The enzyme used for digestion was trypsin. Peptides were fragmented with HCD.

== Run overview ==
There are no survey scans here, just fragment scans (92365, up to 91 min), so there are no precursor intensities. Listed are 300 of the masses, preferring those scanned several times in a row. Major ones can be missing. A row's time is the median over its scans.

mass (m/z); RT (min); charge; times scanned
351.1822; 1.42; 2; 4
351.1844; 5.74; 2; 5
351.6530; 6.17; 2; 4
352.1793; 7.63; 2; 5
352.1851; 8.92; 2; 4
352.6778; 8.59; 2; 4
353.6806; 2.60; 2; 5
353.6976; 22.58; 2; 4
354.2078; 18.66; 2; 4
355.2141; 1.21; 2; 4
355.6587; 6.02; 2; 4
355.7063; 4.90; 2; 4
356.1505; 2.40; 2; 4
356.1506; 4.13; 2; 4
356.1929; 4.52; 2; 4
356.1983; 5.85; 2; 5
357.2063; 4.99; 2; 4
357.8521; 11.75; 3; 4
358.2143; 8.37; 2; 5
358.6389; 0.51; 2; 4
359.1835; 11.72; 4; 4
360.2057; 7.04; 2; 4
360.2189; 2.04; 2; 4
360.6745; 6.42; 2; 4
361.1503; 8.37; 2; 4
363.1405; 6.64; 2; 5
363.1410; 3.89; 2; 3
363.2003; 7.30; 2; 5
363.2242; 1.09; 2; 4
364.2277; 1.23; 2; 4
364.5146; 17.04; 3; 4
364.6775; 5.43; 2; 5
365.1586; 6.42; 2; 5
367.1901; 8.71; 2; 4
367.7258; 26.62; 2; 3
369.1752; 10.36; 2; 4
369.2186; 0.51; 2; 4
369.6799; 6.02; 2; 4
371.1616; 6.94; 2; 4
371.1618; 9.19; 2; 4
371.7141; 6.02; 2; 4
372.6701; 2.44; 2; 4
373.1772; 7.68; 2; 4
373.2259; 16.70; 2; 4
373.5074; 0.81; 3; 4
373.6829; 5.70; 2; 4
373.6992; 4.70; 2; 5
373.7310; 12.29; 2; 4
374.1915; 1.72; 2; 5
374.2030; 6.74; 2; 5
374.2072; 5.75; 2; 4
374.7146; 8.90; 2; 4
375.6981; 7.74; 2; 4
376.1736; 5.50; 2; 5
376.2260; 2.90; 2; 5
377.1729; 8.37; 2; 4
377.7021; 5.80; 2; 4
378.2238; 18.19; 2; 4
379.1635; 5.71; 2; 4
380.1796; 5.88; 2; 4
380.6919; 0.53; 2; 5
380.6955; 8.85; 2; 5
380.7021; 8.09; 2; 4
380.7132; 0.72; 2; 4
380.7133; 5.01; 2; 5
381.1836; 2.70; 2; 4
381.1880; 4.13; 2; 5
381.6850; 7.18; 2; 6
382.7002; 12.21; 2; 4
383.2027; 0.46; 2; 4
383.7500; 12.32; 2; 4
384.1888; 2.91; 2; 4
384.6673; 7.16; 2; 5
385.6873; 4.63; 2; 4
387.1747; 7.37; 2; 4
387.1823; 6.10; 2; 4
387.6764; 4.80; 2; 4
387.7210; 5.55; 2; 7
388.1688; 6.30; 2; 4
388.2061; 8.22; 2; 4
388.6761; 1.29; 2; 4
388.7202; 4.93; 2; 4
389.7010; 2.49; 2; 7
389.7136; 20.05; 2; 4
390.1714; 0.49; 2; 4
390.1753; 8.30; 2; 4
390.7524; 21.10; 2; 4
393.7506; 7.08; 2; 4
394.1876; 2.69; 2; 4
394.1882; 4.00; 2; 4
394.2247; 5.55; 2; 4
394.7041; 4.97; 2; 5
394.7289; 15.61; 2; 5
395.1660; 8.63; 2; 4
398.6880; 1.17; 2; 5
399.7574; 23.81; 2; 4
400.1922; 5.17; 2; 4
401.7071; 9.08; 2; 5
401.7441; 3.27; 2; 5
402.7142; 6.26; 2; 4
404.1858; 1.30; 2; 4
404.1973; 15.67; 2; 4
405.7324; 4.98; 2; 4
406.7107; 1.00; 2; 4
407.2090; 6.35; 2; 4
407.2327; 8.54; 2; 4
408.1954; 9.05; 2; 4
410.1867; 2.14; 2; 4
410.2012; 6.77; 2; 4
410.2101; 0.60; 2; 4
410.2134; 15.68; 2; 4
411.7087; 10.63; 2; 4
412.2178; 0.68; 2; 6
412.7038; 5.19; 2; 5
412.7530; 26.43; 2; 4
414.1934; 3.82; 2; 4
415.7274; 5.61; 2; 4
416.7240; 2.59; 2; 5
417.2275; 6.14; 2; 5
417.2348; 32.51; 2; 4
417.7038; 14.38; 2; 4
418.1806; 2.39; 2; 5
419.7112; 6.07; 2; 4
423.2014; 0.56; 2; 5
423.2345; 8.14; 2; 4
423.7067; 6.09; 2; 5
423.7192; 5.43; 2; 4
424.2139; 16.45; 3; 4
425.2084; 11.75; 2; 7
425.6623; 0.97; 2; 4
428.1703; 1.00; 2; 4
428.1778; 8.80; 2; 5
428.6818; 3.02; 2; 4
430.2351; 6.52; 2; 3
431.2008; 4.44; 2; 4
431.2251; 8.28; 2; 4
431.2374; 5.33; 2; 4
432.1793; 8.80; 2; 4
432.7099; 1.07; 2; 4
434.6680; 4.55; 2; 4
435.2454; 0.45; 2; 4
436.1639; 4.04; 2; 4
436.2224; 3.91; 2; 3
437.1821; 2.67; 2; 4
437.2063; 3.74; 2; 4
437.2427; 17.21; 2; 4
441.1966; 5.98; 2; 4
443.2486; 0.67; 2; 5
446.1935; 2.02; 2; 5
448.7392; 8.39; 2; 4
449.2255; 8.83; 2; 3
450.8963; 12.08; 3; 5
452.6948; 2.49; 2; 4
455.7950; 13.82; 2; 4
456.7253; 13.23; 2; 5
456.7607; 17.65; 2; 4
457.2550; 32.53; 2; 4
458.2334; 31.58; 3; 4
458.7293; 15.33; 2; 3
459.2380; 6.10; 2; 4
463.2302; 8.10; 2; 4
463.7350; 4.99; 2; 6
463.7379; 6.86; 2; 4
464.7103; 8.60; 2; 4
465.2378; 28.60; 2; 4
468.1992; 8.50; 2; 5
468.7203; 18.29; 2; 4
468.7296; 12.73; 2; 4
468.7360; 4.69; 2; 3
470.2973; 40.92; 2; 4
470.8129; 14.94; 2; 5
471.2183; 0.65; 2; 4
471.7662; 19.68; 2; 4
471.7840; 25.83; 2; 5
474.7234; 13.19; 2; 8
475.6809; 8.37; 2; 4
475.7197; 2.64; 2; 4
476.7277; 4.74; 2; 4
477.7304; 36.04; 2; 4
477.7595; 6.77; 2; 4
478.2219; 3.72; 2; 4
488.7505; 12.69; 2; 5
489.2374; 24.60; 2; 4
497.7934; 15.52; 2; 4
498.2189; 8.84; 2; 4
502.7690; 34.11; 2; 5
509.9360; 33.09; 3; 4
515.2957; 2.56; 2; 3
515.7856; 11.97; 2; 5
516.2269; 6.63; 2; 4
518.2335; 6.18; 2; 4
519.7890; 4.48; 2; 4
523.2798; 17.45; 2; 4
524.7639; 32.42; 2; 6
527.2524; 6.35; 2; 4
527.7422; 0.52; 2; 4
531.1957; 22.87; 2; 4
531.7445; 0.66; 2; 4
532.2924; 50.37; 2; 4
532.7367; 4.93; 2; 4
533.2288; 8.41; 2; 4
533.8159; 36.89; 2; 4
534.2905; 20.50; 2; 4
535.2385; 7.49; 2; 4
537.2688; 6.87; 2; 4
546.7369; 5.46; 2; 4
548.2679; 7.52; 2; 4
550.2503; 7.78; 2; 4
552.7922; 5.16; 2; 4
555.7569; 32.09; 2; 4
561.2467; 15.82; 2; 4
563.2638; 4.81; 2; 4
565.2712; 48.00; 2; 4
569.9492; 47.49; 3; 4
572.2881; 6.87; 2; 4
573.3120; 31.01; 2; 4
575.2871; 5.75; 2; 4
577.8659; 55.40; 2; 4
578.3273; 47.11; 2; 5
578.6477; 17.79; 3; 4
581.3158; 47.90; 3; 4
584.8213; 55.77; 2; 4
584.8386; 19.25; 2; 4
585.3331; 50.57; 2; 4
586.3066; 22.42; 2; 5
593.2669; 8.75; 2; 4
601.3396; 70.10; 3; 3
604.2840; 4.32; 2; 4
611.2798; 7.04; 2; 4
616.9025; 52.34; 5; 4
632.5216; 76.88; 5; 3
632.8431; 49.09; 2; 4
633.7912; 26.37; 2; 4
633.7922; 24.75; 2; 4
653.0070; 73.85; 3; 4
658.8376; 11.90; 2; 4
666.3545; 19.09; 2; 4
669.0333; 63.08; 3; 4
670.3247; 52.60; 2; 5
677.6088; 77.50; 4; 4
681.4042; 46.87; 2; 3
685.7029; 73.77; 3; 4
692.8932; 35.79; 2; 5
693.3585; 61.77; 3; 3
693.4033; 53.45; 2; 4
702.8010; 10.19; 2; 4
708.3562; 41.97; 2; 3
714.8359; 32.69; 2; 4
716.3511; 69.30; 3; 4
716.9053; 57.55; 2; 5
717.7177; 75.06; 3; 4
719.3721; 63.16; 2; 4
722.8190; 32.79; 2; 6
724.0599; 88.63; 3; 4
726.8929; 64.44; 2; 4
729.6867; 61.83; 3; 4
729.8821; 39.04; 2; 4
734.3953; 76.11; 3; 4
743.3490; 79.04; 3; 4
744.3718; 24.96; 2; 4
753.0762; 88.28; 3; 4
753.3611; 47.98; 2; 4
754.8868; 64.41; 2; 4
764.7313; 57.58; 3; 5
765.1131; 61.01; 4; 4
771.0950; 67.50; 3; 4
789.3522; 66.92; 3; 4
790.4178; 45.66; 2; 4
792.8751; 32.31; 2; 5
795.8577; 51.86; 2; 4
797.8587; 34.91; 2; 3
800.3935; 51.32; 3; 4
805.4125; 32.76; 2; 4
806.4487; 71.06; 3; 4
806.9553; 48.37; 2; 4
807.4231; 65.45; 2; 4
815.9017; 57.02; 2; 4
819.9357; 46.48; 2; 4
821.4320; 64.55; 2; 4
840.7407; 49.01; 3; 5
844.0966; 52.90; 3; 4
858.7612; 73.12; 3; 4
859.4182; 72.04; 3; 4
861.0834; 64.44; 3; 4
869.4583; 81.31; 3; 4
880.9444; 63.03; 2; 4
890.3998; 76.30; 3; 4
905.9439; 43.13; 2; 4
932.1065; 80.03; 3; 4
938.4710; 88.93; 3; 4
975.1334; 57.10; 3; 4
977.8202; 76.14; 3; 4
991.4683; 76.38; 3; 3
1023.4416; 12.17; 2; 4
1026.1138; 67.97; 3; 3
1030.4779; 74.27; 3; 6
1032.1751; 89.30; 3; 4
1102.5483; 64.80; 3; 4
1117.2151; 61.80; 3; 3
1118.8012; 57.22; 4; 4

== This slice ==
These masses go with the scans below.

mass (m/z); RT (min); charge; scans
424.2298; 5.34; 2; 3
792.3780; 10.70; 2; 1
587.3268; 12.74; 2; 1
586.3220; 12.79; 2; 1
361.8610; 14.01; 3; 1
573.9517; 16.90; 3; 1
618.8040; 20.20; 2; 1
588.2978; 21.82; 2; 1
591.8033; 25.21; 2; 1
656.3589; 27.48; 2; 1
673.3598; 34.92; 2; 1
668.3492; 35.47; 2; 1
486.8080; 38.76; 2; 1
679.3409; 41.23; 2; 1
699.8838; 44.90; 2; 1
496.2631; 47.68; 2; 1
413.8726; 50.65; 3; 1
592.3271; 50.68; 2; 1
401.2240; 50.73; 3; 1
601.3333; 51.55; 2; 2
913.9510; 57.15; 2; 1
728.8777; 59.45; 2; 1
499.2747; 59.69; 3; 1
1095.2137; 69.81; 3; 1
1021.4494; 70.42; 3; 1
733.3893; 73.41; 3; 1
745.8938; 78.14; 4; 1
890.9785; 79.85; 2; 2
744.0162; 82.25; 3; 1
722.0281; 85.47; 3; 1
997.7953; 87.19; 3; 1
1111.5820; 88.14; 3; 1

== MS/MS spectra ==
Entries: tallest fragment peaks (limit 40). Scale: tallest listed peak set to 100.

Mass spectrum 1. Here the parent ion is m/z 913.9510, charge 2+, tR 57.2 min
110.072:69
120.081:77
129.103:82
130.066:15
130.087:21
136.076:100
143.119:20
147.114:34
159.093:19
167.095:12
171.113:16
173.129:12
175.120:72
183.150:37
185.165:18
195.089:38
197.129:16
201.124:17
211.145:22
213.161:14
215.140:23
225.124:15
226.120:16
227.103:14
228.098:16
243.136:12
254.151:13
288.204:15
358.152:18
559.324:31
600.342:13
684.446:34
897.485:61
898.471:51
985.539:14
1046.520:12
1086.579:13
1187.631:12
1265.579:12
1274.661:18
Candidate sequences:
#1 AGGGYFSTTGEDPSVLLR 0.90
Matched peaks:
y1	175.120
y2	288.204
y6	684.446
y9	985.539
y10	1086.579
y11	1187.631
y12	1274.661
imm(F)	120.081
imm(Y)	136.076

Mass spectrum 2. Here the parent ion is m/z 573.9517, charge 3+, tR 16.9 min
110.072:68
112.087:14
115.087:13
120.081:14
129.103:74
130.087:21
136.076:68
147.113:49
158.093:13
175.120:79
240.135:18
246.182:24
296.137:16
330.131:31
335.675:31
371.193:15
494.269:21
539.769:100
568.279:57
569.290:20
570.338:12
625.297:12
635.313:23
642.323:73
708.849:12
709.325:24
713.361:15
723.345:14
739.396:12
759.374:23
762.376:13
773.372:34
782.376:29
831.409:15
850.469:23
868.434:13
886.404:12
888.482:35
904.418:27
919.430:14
Candidate sequences:
#1 RLEQDAAAREEFER 0.99
Matched peaks:
y1	175.120
y9++	539.769
y13++	782.376
b5	642.323
b6	713.361
b11++	635.313
b12++	708.849
b13++	773.372
y1-NH3	158.093
y7-NH3	919.430
b5-NH3	625.297
p-NH3+++	568.279
internal LEQ	371.193
imm(R-NH3)	112.087
imm(F)	120.081

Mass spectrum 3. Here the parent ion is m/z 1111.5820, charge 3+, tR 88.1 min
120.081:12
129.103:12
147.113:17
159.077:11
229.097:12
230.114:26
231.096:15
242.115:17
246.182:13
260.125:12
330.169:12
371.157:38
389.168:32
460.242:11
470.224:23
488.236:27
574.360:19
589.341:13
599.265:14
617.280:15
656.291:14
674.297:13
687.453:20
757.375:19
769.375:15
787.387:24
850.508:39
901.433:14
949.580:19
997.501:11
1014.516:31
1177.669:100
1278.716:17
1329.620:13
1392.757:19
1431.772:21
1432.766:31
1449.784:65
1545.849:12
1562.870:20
Candidate sequences:
#1 SATEVEGLNIAEDVTQLIGNTPMVYLNTIVK 0.99
Matched peaks:
y1	147.113
y2	246.182
y5	574.360
y7	850.508
y8	949.580
y10	1177.669
y10++	589.341
y11	1278.716
y12	1392.757
y13	1449.784
y14	1562.870
b2	159.077
b3	260.125
b4	389.168
b5	488.236
b6	617.280
b7	674.297
b8	787.387
b9	901.433
b10	1014.516
b13	1329.620
y1-H2O	129.103
y13-H2O	1431.772
y13-NH3	1432.766
y14-NH3	1545.849
b3-H2O	242.115
b4-H2O	371.157
b5-H2O	470.224
b6-H2O	599.265
b7-H2O	656.291
b8-H2O	769.375
a5	460.242
internal TQ	230.114
internal TE	231.096
internal TEV	330.169

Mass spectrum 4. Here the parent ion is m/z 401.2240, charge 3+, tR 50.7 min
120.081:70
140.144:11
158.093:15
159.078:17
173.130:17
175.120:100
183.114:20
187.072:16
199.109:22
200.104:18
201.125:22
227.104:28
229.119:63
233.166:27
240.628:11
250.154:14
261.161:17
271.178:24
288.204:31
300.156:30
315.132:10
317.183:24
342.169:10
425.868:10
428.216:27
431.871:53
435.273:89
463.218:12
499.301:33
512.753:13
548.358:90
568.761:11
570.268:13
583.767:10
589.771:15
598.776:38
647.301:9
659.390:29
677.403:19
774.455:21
Candidate sequences:
#1 LDAQPELFIR 0.99
Matched peaks:
y1	175.120
y2	288.204
y3	435.273
y4	548.358
y5	677.403
y6	774.455
b2	229.119
b3	300.156
b4	428.216
y1-NH3	158.093
y2-NH3	271.178
y5-H2O	659.390
a2	201.125
internal DA-CO	159.078
internal DA	187.072
internal PE-CO	199.109
internal AQ	200.104
internal PE	227.104
internal LF-CO	233.166
internal LF	261.161
internal DAQ	315.132
imm(F)	120.081

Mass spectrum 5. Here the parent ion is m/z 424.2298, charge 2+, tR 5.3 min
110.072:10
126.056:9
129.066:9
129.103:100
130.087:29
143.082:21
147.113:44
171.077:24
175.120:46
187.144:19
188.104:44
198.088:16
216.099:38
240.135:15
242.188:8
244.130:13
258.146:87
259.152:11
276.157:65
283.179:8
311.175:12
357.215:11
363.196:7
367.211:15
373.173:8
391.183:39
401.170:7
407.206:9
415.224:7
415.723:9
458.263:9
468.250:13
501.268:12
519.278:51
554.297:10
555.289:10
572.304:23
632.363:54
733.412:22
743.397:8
Candidate sequences:
#1 NTIKDEK 0.99
Matched peaks:
y1	147.113
y2	276.157
y3	391.183
y4	519.278
y5	632.363
y6	733.412
y6++	367.211
b2	216.099
b5	572.304
y1-H2O	129.103
y1-NH3	130.087
y2-H2O	258.146
y3-H2O	373.173
y4-H2O	501.268
b2-H2O	198.088
b3-H2O	311.175
b5-H2O	554.297
a2	188.104
p-H2O++	415.224
p-NH3++	415.723
internal IK	242.188
internal KD	244.130
internal IKD	357.215
internal TIKD	458.263

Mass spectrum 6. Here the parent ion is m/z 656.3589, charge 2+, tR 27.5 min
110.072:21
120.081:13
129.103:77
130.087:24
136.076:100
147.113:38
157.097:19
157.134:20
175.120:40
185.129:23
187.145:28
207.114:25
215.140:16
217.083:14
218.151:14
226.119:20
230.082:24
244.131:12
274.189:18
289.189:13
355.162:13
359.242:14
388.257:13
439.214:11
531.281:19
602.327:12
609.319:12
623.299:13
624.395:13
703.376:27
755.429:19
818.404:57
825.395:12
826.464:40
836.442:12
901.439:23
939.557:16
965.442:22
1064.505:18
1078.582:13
Candidate sequences:
#1 VGSEIAMHVVAAK 0.50
#2 VGSELAMHVVAAK 0.50
I/L variants: identical fragment masses.
Matched peaks (top candidate):
y1	147.113
y2	218.151
y3	289.189
y4	388.257
y6	624.395
y7	755.429
y8	826.464
y9	939.557
b2	157.097
b3	244.131
b8	825.395
y1-NH3	130.087
b3-H2O	226.119
b4-H2O	355.162
a2	129.103
internal AMHV	439.214
imm(H)	110.072

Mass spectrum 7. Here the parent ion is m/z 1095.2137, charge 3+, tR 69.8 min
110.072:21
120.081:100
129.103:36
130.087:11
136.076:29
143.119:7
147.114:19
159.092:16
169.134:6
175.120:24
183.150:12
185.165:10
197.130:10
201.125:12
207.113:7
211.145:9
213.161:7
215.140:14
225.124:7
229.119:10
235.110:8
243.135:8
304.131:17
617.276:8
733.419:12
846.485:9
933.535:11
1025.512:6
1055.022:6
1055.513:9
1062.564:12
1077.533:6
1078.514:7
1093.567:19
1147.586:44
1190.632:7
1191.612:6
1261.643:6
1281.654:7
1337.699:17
Candidate sequences:
#1 SSFSSGGIDALNVHANEFIFQESLSTGEIVK 0.60
Matched peaks:
y1	147.114
y7	733.419
y8	846.485
y9	933.535
y10	1062.564
y11	1190.632
y12	1337.699
y1-H2O	129.103
y1-NH3	130.087
b3-H2O	304.131
imm(H)	110.072
imm(F)	120.081

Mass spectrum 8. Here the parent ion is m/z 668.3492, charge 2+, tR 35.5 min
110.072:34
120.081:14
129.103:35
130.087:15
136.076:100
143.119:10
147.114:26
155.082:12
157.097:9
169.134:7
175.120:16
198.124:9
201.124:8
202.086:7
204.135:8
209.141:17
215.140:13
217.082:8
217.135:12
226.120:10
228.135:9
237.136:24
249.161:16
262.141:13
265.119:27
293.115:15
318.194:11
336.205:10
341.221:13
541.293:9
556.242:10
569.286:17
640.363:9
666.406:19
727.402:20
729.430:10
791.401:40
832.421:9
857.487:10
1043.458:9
Candidate sequences:
#1 YLNLSNNALGEK 0.60
Matched peaks:
y1	147.114
y8	832.421
y1-H2O	129.103
y1-NH3	130.087
a2	249.161
internal LNL	341.221
imm(Y)	136.076

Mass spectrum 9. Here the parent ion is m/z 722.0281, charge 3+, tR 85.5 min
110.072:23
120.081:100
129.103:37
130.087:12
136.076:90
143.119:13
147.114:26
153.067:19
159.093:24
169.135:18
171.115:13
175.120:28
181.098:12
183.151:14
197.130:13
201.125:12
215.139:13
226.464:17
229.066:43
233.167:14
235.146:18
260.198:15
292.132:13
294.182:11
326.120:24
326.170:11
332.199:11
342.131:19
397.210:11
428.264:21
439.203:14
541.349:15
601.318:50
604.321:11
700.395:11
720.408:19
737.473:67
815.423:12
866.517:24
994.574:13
Candidate sequences:
#1 VYPLDAVFDSLEDVPEDIK 0.90
Matched peaks:
y1	147.114
y2	260.198
y5	601.318
y6	700.395
y7	815.423
y1-H2O	129.103
y1-NH3	130.087
a2	235.146
a3	332.199
internal PLD	326.170
internal PED	342.131
internal PLDA	397.210
imm(F)	120.081
imm(Y)	136.076

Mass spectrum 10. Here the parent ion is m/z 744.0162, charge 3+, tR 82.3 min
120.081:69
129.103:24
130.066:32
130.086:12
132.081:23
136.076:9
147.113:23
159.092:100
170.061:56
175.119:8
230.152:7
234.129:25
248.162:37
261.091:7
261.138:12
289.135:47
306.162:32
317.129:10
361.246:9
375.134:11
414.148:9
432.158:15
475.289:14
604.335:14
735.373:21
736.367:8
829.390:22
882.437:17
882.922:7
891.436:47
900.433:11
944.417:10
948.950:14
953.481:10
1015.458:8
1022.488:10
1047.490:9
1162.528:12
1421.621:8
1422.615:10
Candidate sequences:
#1 WFDPLRESMDAFMENITK 0.99
Matched peaks:
y1	147.113
y2	248.162
y3	361.246
y4	475.289
y5	604.335
y6	735.373
y7	882.437
y8	953.481
y15++	891.436
y16++	948.950
y17++	1022.488
y1-H2O	129.103
y1-NH3	130.086
y2-H2O	230.152
y15-NH3++	882.922
a2	306.162
internal ME	261.091
internal MEN	375.134
imm(F)	120.081
imm(W)	159.092

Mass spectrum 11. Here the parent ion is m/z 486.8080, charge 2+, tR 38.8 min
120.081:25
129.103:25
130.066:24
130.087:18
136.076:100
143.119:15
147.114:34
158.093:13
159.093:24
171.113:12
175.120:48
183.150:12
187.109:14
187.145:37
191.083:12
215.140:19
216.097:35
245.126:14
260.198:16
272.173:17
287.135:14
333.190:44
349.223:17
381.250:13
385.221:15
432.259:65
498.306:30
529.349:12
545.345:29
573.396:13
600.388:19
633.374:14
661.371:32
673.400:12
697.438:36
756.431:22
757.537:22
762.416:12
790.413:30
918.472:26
Candidate sequences:
#1 SQAILTVLK 0.90
Matched peaks:
y1	147.114
y2	260.198
y5	573.396
b2	216.097
b3	287.135
y1-H2O	129.103
y1-NH3	130.087

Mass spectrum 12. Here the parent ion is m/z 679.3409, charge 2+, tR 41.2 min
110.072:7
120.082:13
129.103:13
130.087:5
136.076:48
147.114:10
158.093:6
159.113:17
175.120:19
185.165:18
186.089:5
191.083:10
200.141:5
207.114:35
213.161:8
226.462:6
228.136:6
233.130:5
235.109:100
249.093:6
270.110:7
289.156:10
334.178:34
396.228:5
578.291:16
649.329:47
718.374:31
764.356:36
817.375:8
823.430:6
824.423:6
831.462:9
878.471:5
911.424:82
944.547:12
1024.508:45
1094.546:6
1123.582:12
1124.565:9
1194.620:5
Candidate sequences:
#1 YAVIFDAGSTGTR 0.99
Matched peaks:
y1	175.120
y6	578.291
y7	649.329
y8	764.356
y9	911.424
y10	1024.508
y11	1123.582
y12	1194.620
b2	235.109
b3	334.178
y1-NH3	158.093
a2	207.114
internal VI-CO	185.165
internal VI	213.161
imm(F)	120.082
imm(Y)	136.076

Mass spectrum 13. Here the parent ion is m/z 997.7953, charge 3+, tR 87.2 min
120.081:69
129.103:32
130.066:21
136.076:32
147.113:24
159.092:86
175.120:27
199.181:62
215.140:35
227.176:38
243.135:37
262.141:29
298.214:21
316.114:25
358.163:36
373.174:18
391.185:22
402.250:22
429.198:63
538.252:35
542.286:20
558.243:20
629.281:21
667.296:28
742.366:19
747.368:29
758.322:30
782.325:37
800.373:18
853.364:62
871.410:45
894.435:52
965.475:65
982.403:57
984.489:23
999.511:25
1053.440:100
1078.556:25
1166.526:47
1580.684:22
Candidate sequences:
#1 IEDAIEEAIQWLDGNQLAEADEFEDK 0.99
Matched peaks:
y1	147.113
y2	262.141
y3	391.185
y4	538.252
y5	667.296
y6	782.325
y7	853.364
y8	982.403
y9	1053.440
y10	1166.526
y14	1580.684
b2	243.135
b3	358.163
b4	429.198
b5	542.286
b7	800.373
b8	871.410
b9	984.489
y1-H2O	129.103
y3-H2O	373.174
a2	215.140
internal EDA	316.114
imm(F)	120.081
imm(W)	159.092

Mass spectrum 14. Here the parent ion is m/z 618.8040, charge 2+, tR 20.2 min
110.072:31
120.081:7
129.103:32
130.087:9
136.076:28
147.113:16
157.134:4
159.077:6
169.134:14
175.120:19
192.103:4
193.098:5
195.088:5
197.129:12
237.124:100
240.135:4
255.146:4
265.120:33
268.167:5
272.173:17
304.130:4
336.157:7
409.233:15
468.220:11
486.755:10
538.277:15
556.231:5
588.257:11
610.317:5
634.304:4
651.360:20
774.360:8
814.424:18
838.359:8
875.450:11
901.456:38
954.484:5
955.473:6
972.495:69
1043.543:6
Candidate sequences:
#1 TYASYIEHPR 0.99
Matched peaks:
y1	175.120
y2	272.173
y3	409.233
y4	538.277
y5	651.360
y6	814.424
y7	901.456
y8	972.495
y8++	486.755
b2	265.120
b3	336.157
y2-NH3	255.146
y8-H2O	954.484
y8-NH3	955.473
a2	237.124
internal AS	159.077
imm(H)	110.072
imm(Y)	136.076

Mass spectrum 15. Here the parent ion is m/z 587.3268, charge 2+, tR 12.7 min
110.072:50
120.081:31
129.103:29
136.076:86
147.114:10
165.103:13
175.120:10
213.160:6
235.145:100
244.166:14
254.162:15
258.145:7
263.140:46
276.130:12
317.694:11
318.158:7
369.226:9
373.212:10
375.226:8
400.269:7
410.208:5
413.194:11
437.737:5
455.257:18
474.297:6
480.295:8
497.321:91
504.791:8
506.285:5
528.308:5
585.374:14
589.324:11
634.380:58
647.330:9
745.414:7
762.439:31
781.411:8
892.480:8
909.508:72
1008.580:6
Candidate sequences:
#1 YVFQHPRPK at M+2 0.99
Matched peaks:
y1	147.114
y2	244.166
y3	400.269
y4	497.321
y5	634.380
y5++	317.694
y6	762.439
y7	909.508
y7++	455.257
y8	1008.580
y8++	504.791
b2	263.140
b3	410.208
y1-H2O	129.103
y4-NH3	480.295
y6-NH3	745.414
y6-NH3++	373.212
y7-NH3	892.480
a2	235.145
internal PR	254.162
internal FQH	413.194
imm(H)	110.072
imm(F)	120.081
imm(Y)	136.076

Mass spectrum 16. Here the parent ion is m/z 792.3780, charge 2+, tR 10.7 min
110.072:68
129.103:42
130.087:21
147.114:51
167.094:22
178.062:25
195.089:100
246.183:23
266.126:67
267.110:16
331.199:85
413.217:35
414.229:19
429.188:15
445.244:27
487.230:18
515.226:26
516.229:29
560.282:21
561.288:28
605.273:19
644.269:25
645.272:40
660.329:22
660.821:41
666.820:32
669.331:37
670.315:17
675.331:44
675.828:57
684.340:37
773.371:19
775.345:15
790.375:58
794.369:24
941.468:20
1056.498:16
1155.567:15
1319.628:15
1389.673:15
Candidate sequences:
#1 GHAYVDHQTAEEVK 0.99
Matched peaks:
y1	147.114
y2	246.183
y8	941.468
y9	1056.498
y10	1155.567
y12	1389.673
b2	195.089
b3	266.126
b4	429.188
b11++	605.273
y1-H2O	129.103
y1-NH3	130.087
a2	167.094
internal YVDH	515.226
imm(H)	110.072

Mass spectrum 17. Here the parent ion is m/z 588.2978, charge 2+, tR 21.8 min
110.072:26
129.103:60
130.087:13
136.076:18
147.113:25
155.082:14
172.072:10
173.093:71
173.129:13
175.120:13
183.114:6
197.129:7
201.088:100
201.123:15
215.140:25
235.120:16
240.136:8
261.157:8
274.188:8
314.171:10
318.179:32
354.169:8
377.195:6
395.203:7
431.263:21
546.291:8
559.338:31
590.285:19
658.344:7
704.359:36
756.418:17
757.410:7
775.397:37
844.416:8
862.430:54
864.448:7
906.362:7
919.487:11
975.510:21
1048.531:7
Candidate sequences:
#1 AELSAGTDIGNK 0.99
Matched peaks:
y1	147.113
y2	261.157
y3	318.179
y4	431.263
y5	546.291
y7	704.359
y8	775.397
y9	862.430
y10	975.510
b2	201.088
b3	314.171
y1-H2O	129.103
y1-NH3	130.087
y9-H2O	844.416
a2	173.093
internal GN	172.072
internal LS-CO	173.129
internal LS-H2O	183.114
internal LS	201.123

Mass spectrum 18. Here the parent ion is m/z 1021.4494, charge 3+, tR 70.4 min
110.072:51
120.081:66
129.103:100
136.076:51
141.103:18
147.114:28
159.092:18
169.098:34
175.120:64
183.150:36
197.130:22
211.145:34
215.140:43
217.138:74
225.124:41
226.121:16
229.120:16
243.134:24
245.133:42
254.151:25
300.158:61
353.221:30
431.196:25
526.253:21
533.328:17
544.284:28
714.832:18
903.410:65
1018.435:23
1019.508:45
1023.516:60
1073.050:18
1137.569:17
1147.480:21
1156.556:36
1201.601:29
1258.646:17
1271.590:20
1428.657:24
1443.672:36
Candidate sequences:
#1 LGLSIDEDSGDADVDMPALEDPEADAEGSK at M+1 0.60
Matched peaks:
y1	147.114
y9	903.410
y10	1018.435
y11	1147.480
y14	1428.657
y14++	714.832
y1-H2O	129.103
b4-H2O	353.221

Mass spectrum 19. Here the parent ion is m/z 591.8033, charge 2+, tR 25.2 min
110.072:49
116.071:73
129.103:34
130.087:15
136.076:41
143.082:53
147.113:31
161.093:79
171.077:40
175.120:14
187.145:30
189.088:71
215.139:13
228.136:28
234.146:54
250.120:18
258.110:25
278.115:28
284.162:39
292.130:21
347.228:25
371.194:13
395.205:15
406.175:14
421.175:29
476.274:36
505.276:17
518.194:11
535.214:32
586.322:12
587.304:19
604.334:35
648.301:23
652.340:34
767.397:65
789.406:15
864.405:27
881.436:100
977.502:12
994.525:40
Candidate sequences:
#1 STLNYQEISK 0.99
Matched peaks:
y1	147.113
y2	234.146
y3	347.228
y4	476.274
y5	604.334
y6	767.397
y7	881.436
y8	994.525
b2	189.088
y1-H2O	129.103
y1-NH3	130.087
y5-H2O	586.322
y5-NH3	587.304
y8-NH3	977.502
b2-H2O	171.077
b3-H2O	284.162
a2	161.093
internal TL-CO	187.145
internal TL	215.139
internal LN	228.136
internal NY-CO	250.120
internal QE	258.110
internal NY	278.115
internal YQ	292.130
internal QEI	371.194
internal NYQ	406.175
internal YQE	421.175
internal NYQE	535.214
imm(Y)	136.076

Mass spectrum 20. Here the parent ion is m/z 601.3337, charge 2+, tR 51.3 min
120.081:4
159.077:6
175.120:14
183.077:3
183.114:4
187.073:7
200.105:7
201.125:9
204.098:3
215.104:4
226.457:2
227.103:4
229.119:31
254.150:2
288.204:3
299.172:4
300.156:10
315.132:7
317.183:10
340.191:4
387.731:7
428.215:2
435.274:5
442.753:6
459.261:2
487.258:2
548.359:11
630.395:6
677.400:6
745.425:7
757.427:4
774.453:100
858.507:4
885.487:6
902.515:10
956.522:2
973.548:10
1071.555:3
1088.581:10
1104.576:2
Same neutral mass as scan 4, in a different charge state. The peaks in common include that scan's b3, b4, y1, y2, y3, y4, y5 and y6.
Candidate sequences:
#1 LDAQPELFIR 0.99
Matched peaks:
y1	175.120
y2	288.204
y3	435.274
y4	548.359
y5	677.400
y6	774.453
y6++	387.731
y7	902.515
y8	973.548
y9	1088.581
b2	229.119
b3	300.156
b4	428.215
y6-NH3	757.427
y7-NH3	885.487
y7-H2O++	442.753
y8-NH3	956.522
y9-NH3	1071.555
a2	201.125
internal DA-CO	159.077
internal DA	187.073
internal AQ	200.105
internal PE	227.103
internal DAQ	315.132
internal PEL	340.191
internal PELF	487.258
imm(F)	120.081

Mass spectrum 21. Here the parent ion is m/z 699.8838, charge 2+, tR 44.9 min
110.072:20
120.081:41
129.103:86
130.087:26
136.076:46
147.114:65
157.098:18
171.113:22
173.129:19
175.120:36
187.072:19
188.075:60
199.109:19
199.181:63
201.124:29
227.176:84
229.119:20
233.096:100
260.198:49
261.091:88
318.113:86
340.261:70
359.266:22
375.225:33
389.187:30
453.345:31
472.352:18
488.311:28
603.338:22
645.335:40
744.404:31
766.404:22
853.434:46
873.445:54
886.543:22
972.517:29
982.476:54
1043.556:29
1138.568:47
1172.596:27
Candidate sequences:
#1 LLEAVEVGQDAVR 0.99
Matched peaks:
y1	175.120
y6	645.335
y7	744.404
y8	873.445
y9	972.517
y10	1043.556
y11	1172.596
b2	227.176
a2	199.181
Probably mixed in: MEGVESYDIDIK, 2+, precursor 699.83. Ions: y1 147.114, y2 260.198, b2 261.091, b3 318.113, y3 375.225, y4 488.311, y5 603.338, y6 766.404, y7 853.434, y8 982.476, y10 1138.568

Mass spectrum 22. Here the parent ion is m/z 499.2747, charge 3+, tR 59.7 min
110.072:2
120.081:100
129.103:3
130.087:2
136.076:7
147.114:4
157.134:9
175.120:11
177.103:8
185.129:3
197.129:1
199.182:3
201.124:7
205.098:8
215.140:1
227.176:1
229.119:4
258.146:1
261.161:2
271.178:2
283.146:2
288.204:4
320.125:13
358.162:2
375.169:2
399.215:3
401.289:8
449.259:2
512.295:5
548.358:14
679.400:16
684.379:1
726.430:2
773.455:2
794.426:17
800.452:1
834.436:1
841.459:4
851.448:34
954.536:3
Candidate sequences:
#1 ALDLELDTILSHR 0.90
Matched peaks:
y1	175.120
y3	399.215
y4	512.295
y6	726.430
y7	841.459
y8	954.536
b2	185.129
a2	157.134
imm(H)	110.072
Probably mixed in: FGDMFLLR, 2+, precursor 499.76. Ions: b2 205.098, y2 288.204, b3 320.125, y3 401.289, y4 548.358, y5 679.400, y6 794.426, y7 851.448

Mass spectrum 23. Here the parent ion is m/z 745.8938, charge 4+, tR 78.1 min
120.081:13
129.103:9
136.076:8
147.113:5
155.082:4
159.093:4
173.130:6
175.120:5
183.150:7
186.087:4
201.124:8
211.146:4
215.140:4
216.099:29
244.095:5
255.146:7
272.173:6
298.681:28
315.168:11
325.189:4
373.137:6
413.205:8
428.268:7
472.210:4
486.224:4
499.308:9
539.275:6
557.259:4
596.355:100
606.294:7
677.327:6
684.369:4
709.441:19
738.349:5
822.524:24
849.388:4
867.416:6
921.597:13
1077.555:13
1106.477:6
Candidate sequences:
#1 SQVAGFAGEDQLGQALEGSDVVIIPAGVPR 0.90
Matched peaks:
y1	175.120
y2	272.173
y4	428.268
y6	596.355
y6++	298.681
y7	709.441
y8	822.524
y9	921.597
b2	216.099
b3	315.168
y2-NH3	255.146
internal IP-CO	183.150
internal GQ	186.087
internal IP	211.146
internal DQ	244.095
internal PAGV	325.189
internal EDQ	373.137
internal EDQL	486.224
imm(F)	120.081

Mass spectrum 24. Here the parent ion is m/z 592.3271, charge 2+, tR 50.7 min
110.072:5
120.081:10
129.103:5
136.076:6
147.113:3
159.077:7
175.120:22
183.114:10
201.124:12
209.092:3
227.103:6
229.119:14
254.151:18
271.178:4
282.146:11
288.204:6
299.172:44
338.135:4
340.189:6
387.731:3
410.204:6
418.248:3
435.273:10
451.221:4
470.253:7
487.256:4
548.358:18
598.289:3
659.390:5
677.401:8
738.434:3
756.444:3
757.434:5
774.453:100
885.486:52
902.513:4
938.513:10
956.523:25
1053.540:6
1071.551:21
Candidate sequences: unknown

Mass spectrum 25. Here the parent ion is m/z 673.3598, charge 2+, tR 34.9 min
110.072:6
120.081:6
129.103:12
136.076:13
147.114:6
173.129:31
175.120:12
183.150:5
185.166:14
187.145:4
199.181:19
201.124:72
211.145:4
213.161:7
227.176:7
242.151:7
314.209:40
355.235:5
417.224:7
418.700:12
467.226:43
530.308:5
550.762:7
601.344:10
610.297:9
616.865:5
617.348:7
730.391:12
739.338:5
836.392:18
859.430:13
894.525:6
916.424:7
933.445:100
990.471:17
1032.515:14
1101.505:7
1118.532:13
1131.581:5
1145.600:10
Candidate sequences:
#1 TVIVPPEAGYGSR 0.99
Matched peaks:
y1	175.120
y6	610.297
y7	739.338
y8	836.392
y8++	418.700
y9	933.445
y9++	467.226
y10	1032.515
y11	1145.600
b2	201.124
b3	314.209
y9-NH3	916.424
a2	173.129
internal VI-CO	185.166
internal VI	213.161
imm(Y)	136.076
Probably mixed in: IIQMEEAIQNR, 2+, precursor 672.85. Ions: b2 227.176, b3 355.235, y3 417.224, y4 530.308, y5 601.344, y6 730.391, y7 859.430, y8 990.471, y9 1118.532

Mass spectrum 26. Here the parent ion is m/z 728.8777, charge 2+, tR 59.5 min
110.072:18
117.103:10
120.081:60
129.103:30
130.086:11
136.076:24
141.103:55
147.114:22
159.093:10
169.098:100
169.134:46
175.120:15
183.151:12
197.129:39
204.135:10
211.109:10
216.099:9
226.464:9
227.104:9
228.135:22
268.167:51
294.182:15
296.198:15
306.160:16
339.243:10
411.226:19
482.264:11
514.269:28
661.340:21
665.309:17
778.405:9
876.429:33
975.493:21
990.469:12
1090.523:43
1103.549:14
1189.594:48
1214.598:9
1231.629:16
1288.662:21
Candidate sequences:
#1 APVVDVSQFGYFK 0.99
Matched peaks:
y1	147.114
y2	294.182
y4	514.269
y5	661.340
y7	876.429
y8	975.493
y9	1090.523
y10	1189.594
y11	1288.662
b2	169.098
b3	268.167
b5	482.264
y1-H2O	129.103
y1-NH3	130.086
a2	141.103
internal PV-CO	169.134
internal PV	197.129
internal SQ	216.099
internal PVV	296.198
internal PVVD	411.226
imm(F)	120.081
imm(Y)	136.076

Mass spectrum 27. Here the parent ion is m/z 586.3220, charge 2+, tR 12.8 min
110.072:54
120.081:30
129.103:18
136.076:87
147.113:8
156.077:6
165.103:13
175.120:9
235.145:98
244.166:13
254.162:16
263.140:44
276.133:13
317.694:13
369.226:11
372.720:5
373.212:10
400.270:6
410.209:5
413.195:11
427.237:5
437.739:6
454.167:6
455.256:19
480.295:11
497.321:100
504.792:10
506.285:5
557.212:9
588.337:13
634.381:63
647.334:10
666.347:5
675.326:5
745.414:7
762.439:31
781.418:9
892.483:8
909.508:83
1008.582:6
Candidate sequences:
#1 YVFQHPRPK 0.99
Matched peaks:
y1	147.113
y2	244.166
y3	400.270
y4	497.321
y5	634.381
y5++	317.694
y6	762.439
y7	909.508
y7++	455.256
y8	1008.582
y8++	504.792
b2	263.140
b3	410.209
b5	675.326
y1-H2O	129.103
y4-NH3	480.295
y6-NH3	745.414
y6-NH3++	373.212
y7-NH3	892.483
a2	235.145
a5	647.334
internal PR	254.162
internal FQ	276.133
internal FQH	413.195
imm(H)	110.072
imm(F)	120.081
imm(Y)	136.076

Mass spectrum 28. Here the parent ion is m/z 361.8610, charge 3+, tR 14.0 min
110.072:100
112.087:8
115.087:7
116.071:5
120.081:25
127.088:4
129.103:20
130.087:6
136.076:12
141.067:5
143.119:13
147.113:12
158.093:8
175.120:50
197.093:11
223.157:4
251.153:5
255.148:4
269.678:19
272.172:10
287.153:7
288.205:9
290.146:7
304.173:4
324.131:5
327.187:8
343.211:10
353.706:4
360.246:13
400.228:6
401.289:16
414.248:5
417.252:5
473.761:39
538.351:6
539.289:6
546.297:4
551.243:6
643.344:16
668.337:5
Candidate sequences:
#1 HFRPELER 0.99
Matched peaks:
y1	175.120
y3	417.252
y4	546.297
y5	643.344
y6++	400.228
y7++	473.761
y1-NH3	158.093
imm(H)	110.072
imm(R-NH3)	112.087
imm(F)	120.081

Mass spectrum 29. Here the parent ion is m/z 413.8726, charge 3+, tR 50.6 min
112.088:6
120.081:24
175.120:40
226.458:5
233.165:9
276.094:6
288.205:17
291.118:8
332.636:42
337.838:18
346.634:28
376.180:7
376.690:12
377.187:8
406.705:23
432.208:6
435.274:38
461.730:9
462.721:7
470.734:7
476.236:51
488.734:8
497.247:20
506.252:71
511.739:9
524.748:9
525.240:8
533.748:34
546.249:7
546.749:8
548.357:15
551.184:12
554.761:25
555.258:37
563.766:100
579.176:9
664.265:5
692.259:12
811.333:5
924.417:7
Against scan 20, this peptide measures about 37.94 Da heavier. Recurring here: that scan's y1, y2, y3 and y4. Shifted by that mass, divided by the ion's charge: scan 20's y6++ to 406.705.
Candidate sequences:
#1 LDAQPELFIR with a calcium ion in place of two protons (+37.947 Da); the site is not settled 0.90
Matched peaks:
y1	175.120
y2	288.205
y3	435.274
y4	548.357
y6++	406.705
y7++	470.734
y8++	506.252
y8+++	337.838
y9++	563.766
y9+++	376.180
b6	692.259
y7-H2O++	461.730
y8-H2O++	497.247
y9-H2O++	554.761
y9-NH3++	555.258
a6	664.265
imm(R-NH3)	112.088
imm(F)	120.081

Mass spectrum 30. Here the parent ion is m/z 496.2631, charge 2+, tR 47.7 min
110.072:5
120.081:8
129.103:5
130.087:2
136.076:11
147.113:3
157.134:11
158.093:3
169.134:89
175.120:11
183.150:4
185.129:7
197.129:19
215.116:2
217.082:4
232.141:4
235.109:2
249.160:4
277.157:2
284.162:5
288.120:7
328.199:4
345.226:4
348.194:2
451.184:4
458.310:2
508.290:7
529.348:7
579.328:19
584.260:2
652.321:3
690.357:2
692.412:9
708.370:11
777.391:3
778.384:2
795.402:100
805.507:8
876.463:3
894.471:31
Candidate sequences:
#1 PVSEAYLGR 0.99
Matched peaks:
y1	175.120
y2	232.141
y3	345.226
y4	508.290
y5	579.328
y6	708.370
y7	795.402
y8	894.471
b2	197.129
b3	284.162
y1-NH3	158.093
y2-NH3	215.116
y3-NH3	328.199
y6-H2O	690.357
y7-H2O	777.391
y7-NH3	778.384
y8-H2O	876.463
a2	169.134
internal SE	217.082
internal AY	235.109
internal YL-CO	249.160
internal YL	277.157
internal SEA	288.120
internal AYL	348.194
internal SEAY	451.184
imm(Y)	136.076

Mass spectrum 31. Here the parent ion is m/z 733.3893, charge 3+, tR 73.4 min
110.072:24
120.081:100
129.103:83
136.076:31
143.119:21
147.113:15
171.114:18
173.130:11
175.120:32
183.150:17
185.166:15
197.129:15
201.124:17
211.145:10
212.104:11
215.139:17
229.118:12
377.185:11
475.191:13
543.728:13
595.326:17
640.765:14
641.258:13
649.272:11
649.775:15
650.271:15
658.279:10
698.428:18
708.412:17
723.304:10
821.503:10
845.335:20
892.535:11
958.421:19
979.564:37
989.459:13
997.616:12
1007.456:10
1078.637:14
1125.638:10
Candidate sequences:
#1 DMKPETFASLVSALLYEKR 0.45
#2 DMKPETFASLVSAILYEKR 0.45
I/L variants: identical fragment masses.
Matched peaks (top candidate):
y1	175.120
y4	595.326
y5	708.412
y6	821.503
y7	892.535
y8	979.564
y9	1078.637
b9	1007.456
b9-H2O	989.459
imm(F)	120.081
imm(Y)	136.076

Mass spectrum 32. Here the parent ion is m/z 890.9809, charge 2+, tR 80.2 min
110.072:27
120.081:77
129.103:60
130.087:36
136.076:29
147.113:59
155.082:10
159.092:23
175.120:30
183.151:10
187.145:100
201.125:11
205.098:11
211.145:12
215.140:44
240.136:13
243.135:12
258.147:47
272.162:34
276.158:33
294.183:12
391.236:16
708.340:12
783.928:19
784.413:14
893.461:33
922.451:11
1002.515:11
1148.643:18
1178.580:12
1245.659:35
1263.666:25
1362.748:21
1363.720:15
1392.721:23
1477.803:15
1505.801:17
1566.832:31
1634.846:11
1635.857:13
Candidate sequences:
#1 TLGFVDLLRDDFIEK 0.99
Matched peaks:
y1	147.113
y2	276.158
y7	922.451
y9	1148.643
y10	1263.666
y11	1362.748
y13	1566.832
y13++	783.928
b2	215.140
b3	272.162
b11	1245.659
b12	1392.721
b13	1505.801
b14	1634.846
y1-H2O	129.103
y1-NH3	130.087
y2-H2O	258.147
a2	187.145
internal GF	205.098
internal IE	243.135
imm(F)	120.081
b14 13C	1635.857

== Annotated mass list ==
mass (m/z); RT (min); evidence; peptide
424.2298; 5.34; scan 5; NTIKDEK
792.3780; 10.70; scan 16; GHAYVDHQTAEEVK
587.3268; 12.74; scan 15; YVFQHPRPK at M+2
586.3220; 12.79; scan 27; YVFQHPRPK
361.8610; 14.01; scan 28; HFRPELER
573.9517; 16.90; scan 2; RLEQDAAAREEFER
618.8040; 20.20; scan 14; TYASYIEHPR
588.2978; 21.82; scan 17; AELSAGTDIGNK
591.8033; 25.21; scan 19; STLNYQEISK
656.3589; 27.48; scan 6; VGSEIAMHVVAAK (I or L uncertain)
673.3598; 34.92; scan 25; TVIVPPEAGYGSR
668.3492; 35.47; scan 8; YLNLSNNALGEK (uncertain)
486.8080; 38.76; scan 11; SQAILTVLK
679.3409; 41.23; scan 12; YAVIFDAGSTGTR
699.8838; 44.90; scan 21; LLEAVEVGQDAVR
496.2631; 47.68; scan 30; PVSEAYLGR
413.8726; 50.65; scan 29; LDAQPELFIR plus a calcium ion in place of two protons (+37.947 Da), site not determined
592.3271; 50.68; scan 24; not assigned
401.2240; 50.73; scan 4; LDAQPELFIR
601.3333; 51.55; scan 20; LDAQPELFIR
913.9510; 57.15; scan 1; AGGGYFSTTGEDPSVLLR
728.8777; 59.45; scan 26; APVVDVSQFGYFK
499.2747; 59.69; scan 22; ALDLELDTILSHR
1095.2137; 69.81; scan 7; SSFSSGGIDALNVHANEFIFQESLSTGEIVK (uncertain)
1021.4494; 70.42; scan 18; LGLSIDEDSGDADVDMPALEDPEADAEGSK at M+1 (uncertain)
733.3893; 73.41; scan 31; DMKPETFASLVSALLYEKR (I or L uncertain)
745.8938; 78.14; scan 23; SQVAGFAGEDQLGQALEGSDVVIIPAGVPR
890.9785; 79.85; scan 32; TLGFVDLLRDDFIEK
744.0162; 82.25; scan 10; WFDPLRESMDAFMENITK
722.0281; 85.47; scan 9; VYPLDAVFDSLEDVPEDIK
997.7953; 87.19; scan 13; IEDAIEEAIQWLDGNQLAEADEFEDK
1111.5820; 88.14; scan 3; SATEVEGLNIAEDVTQLIGNTPMVYLNTIVK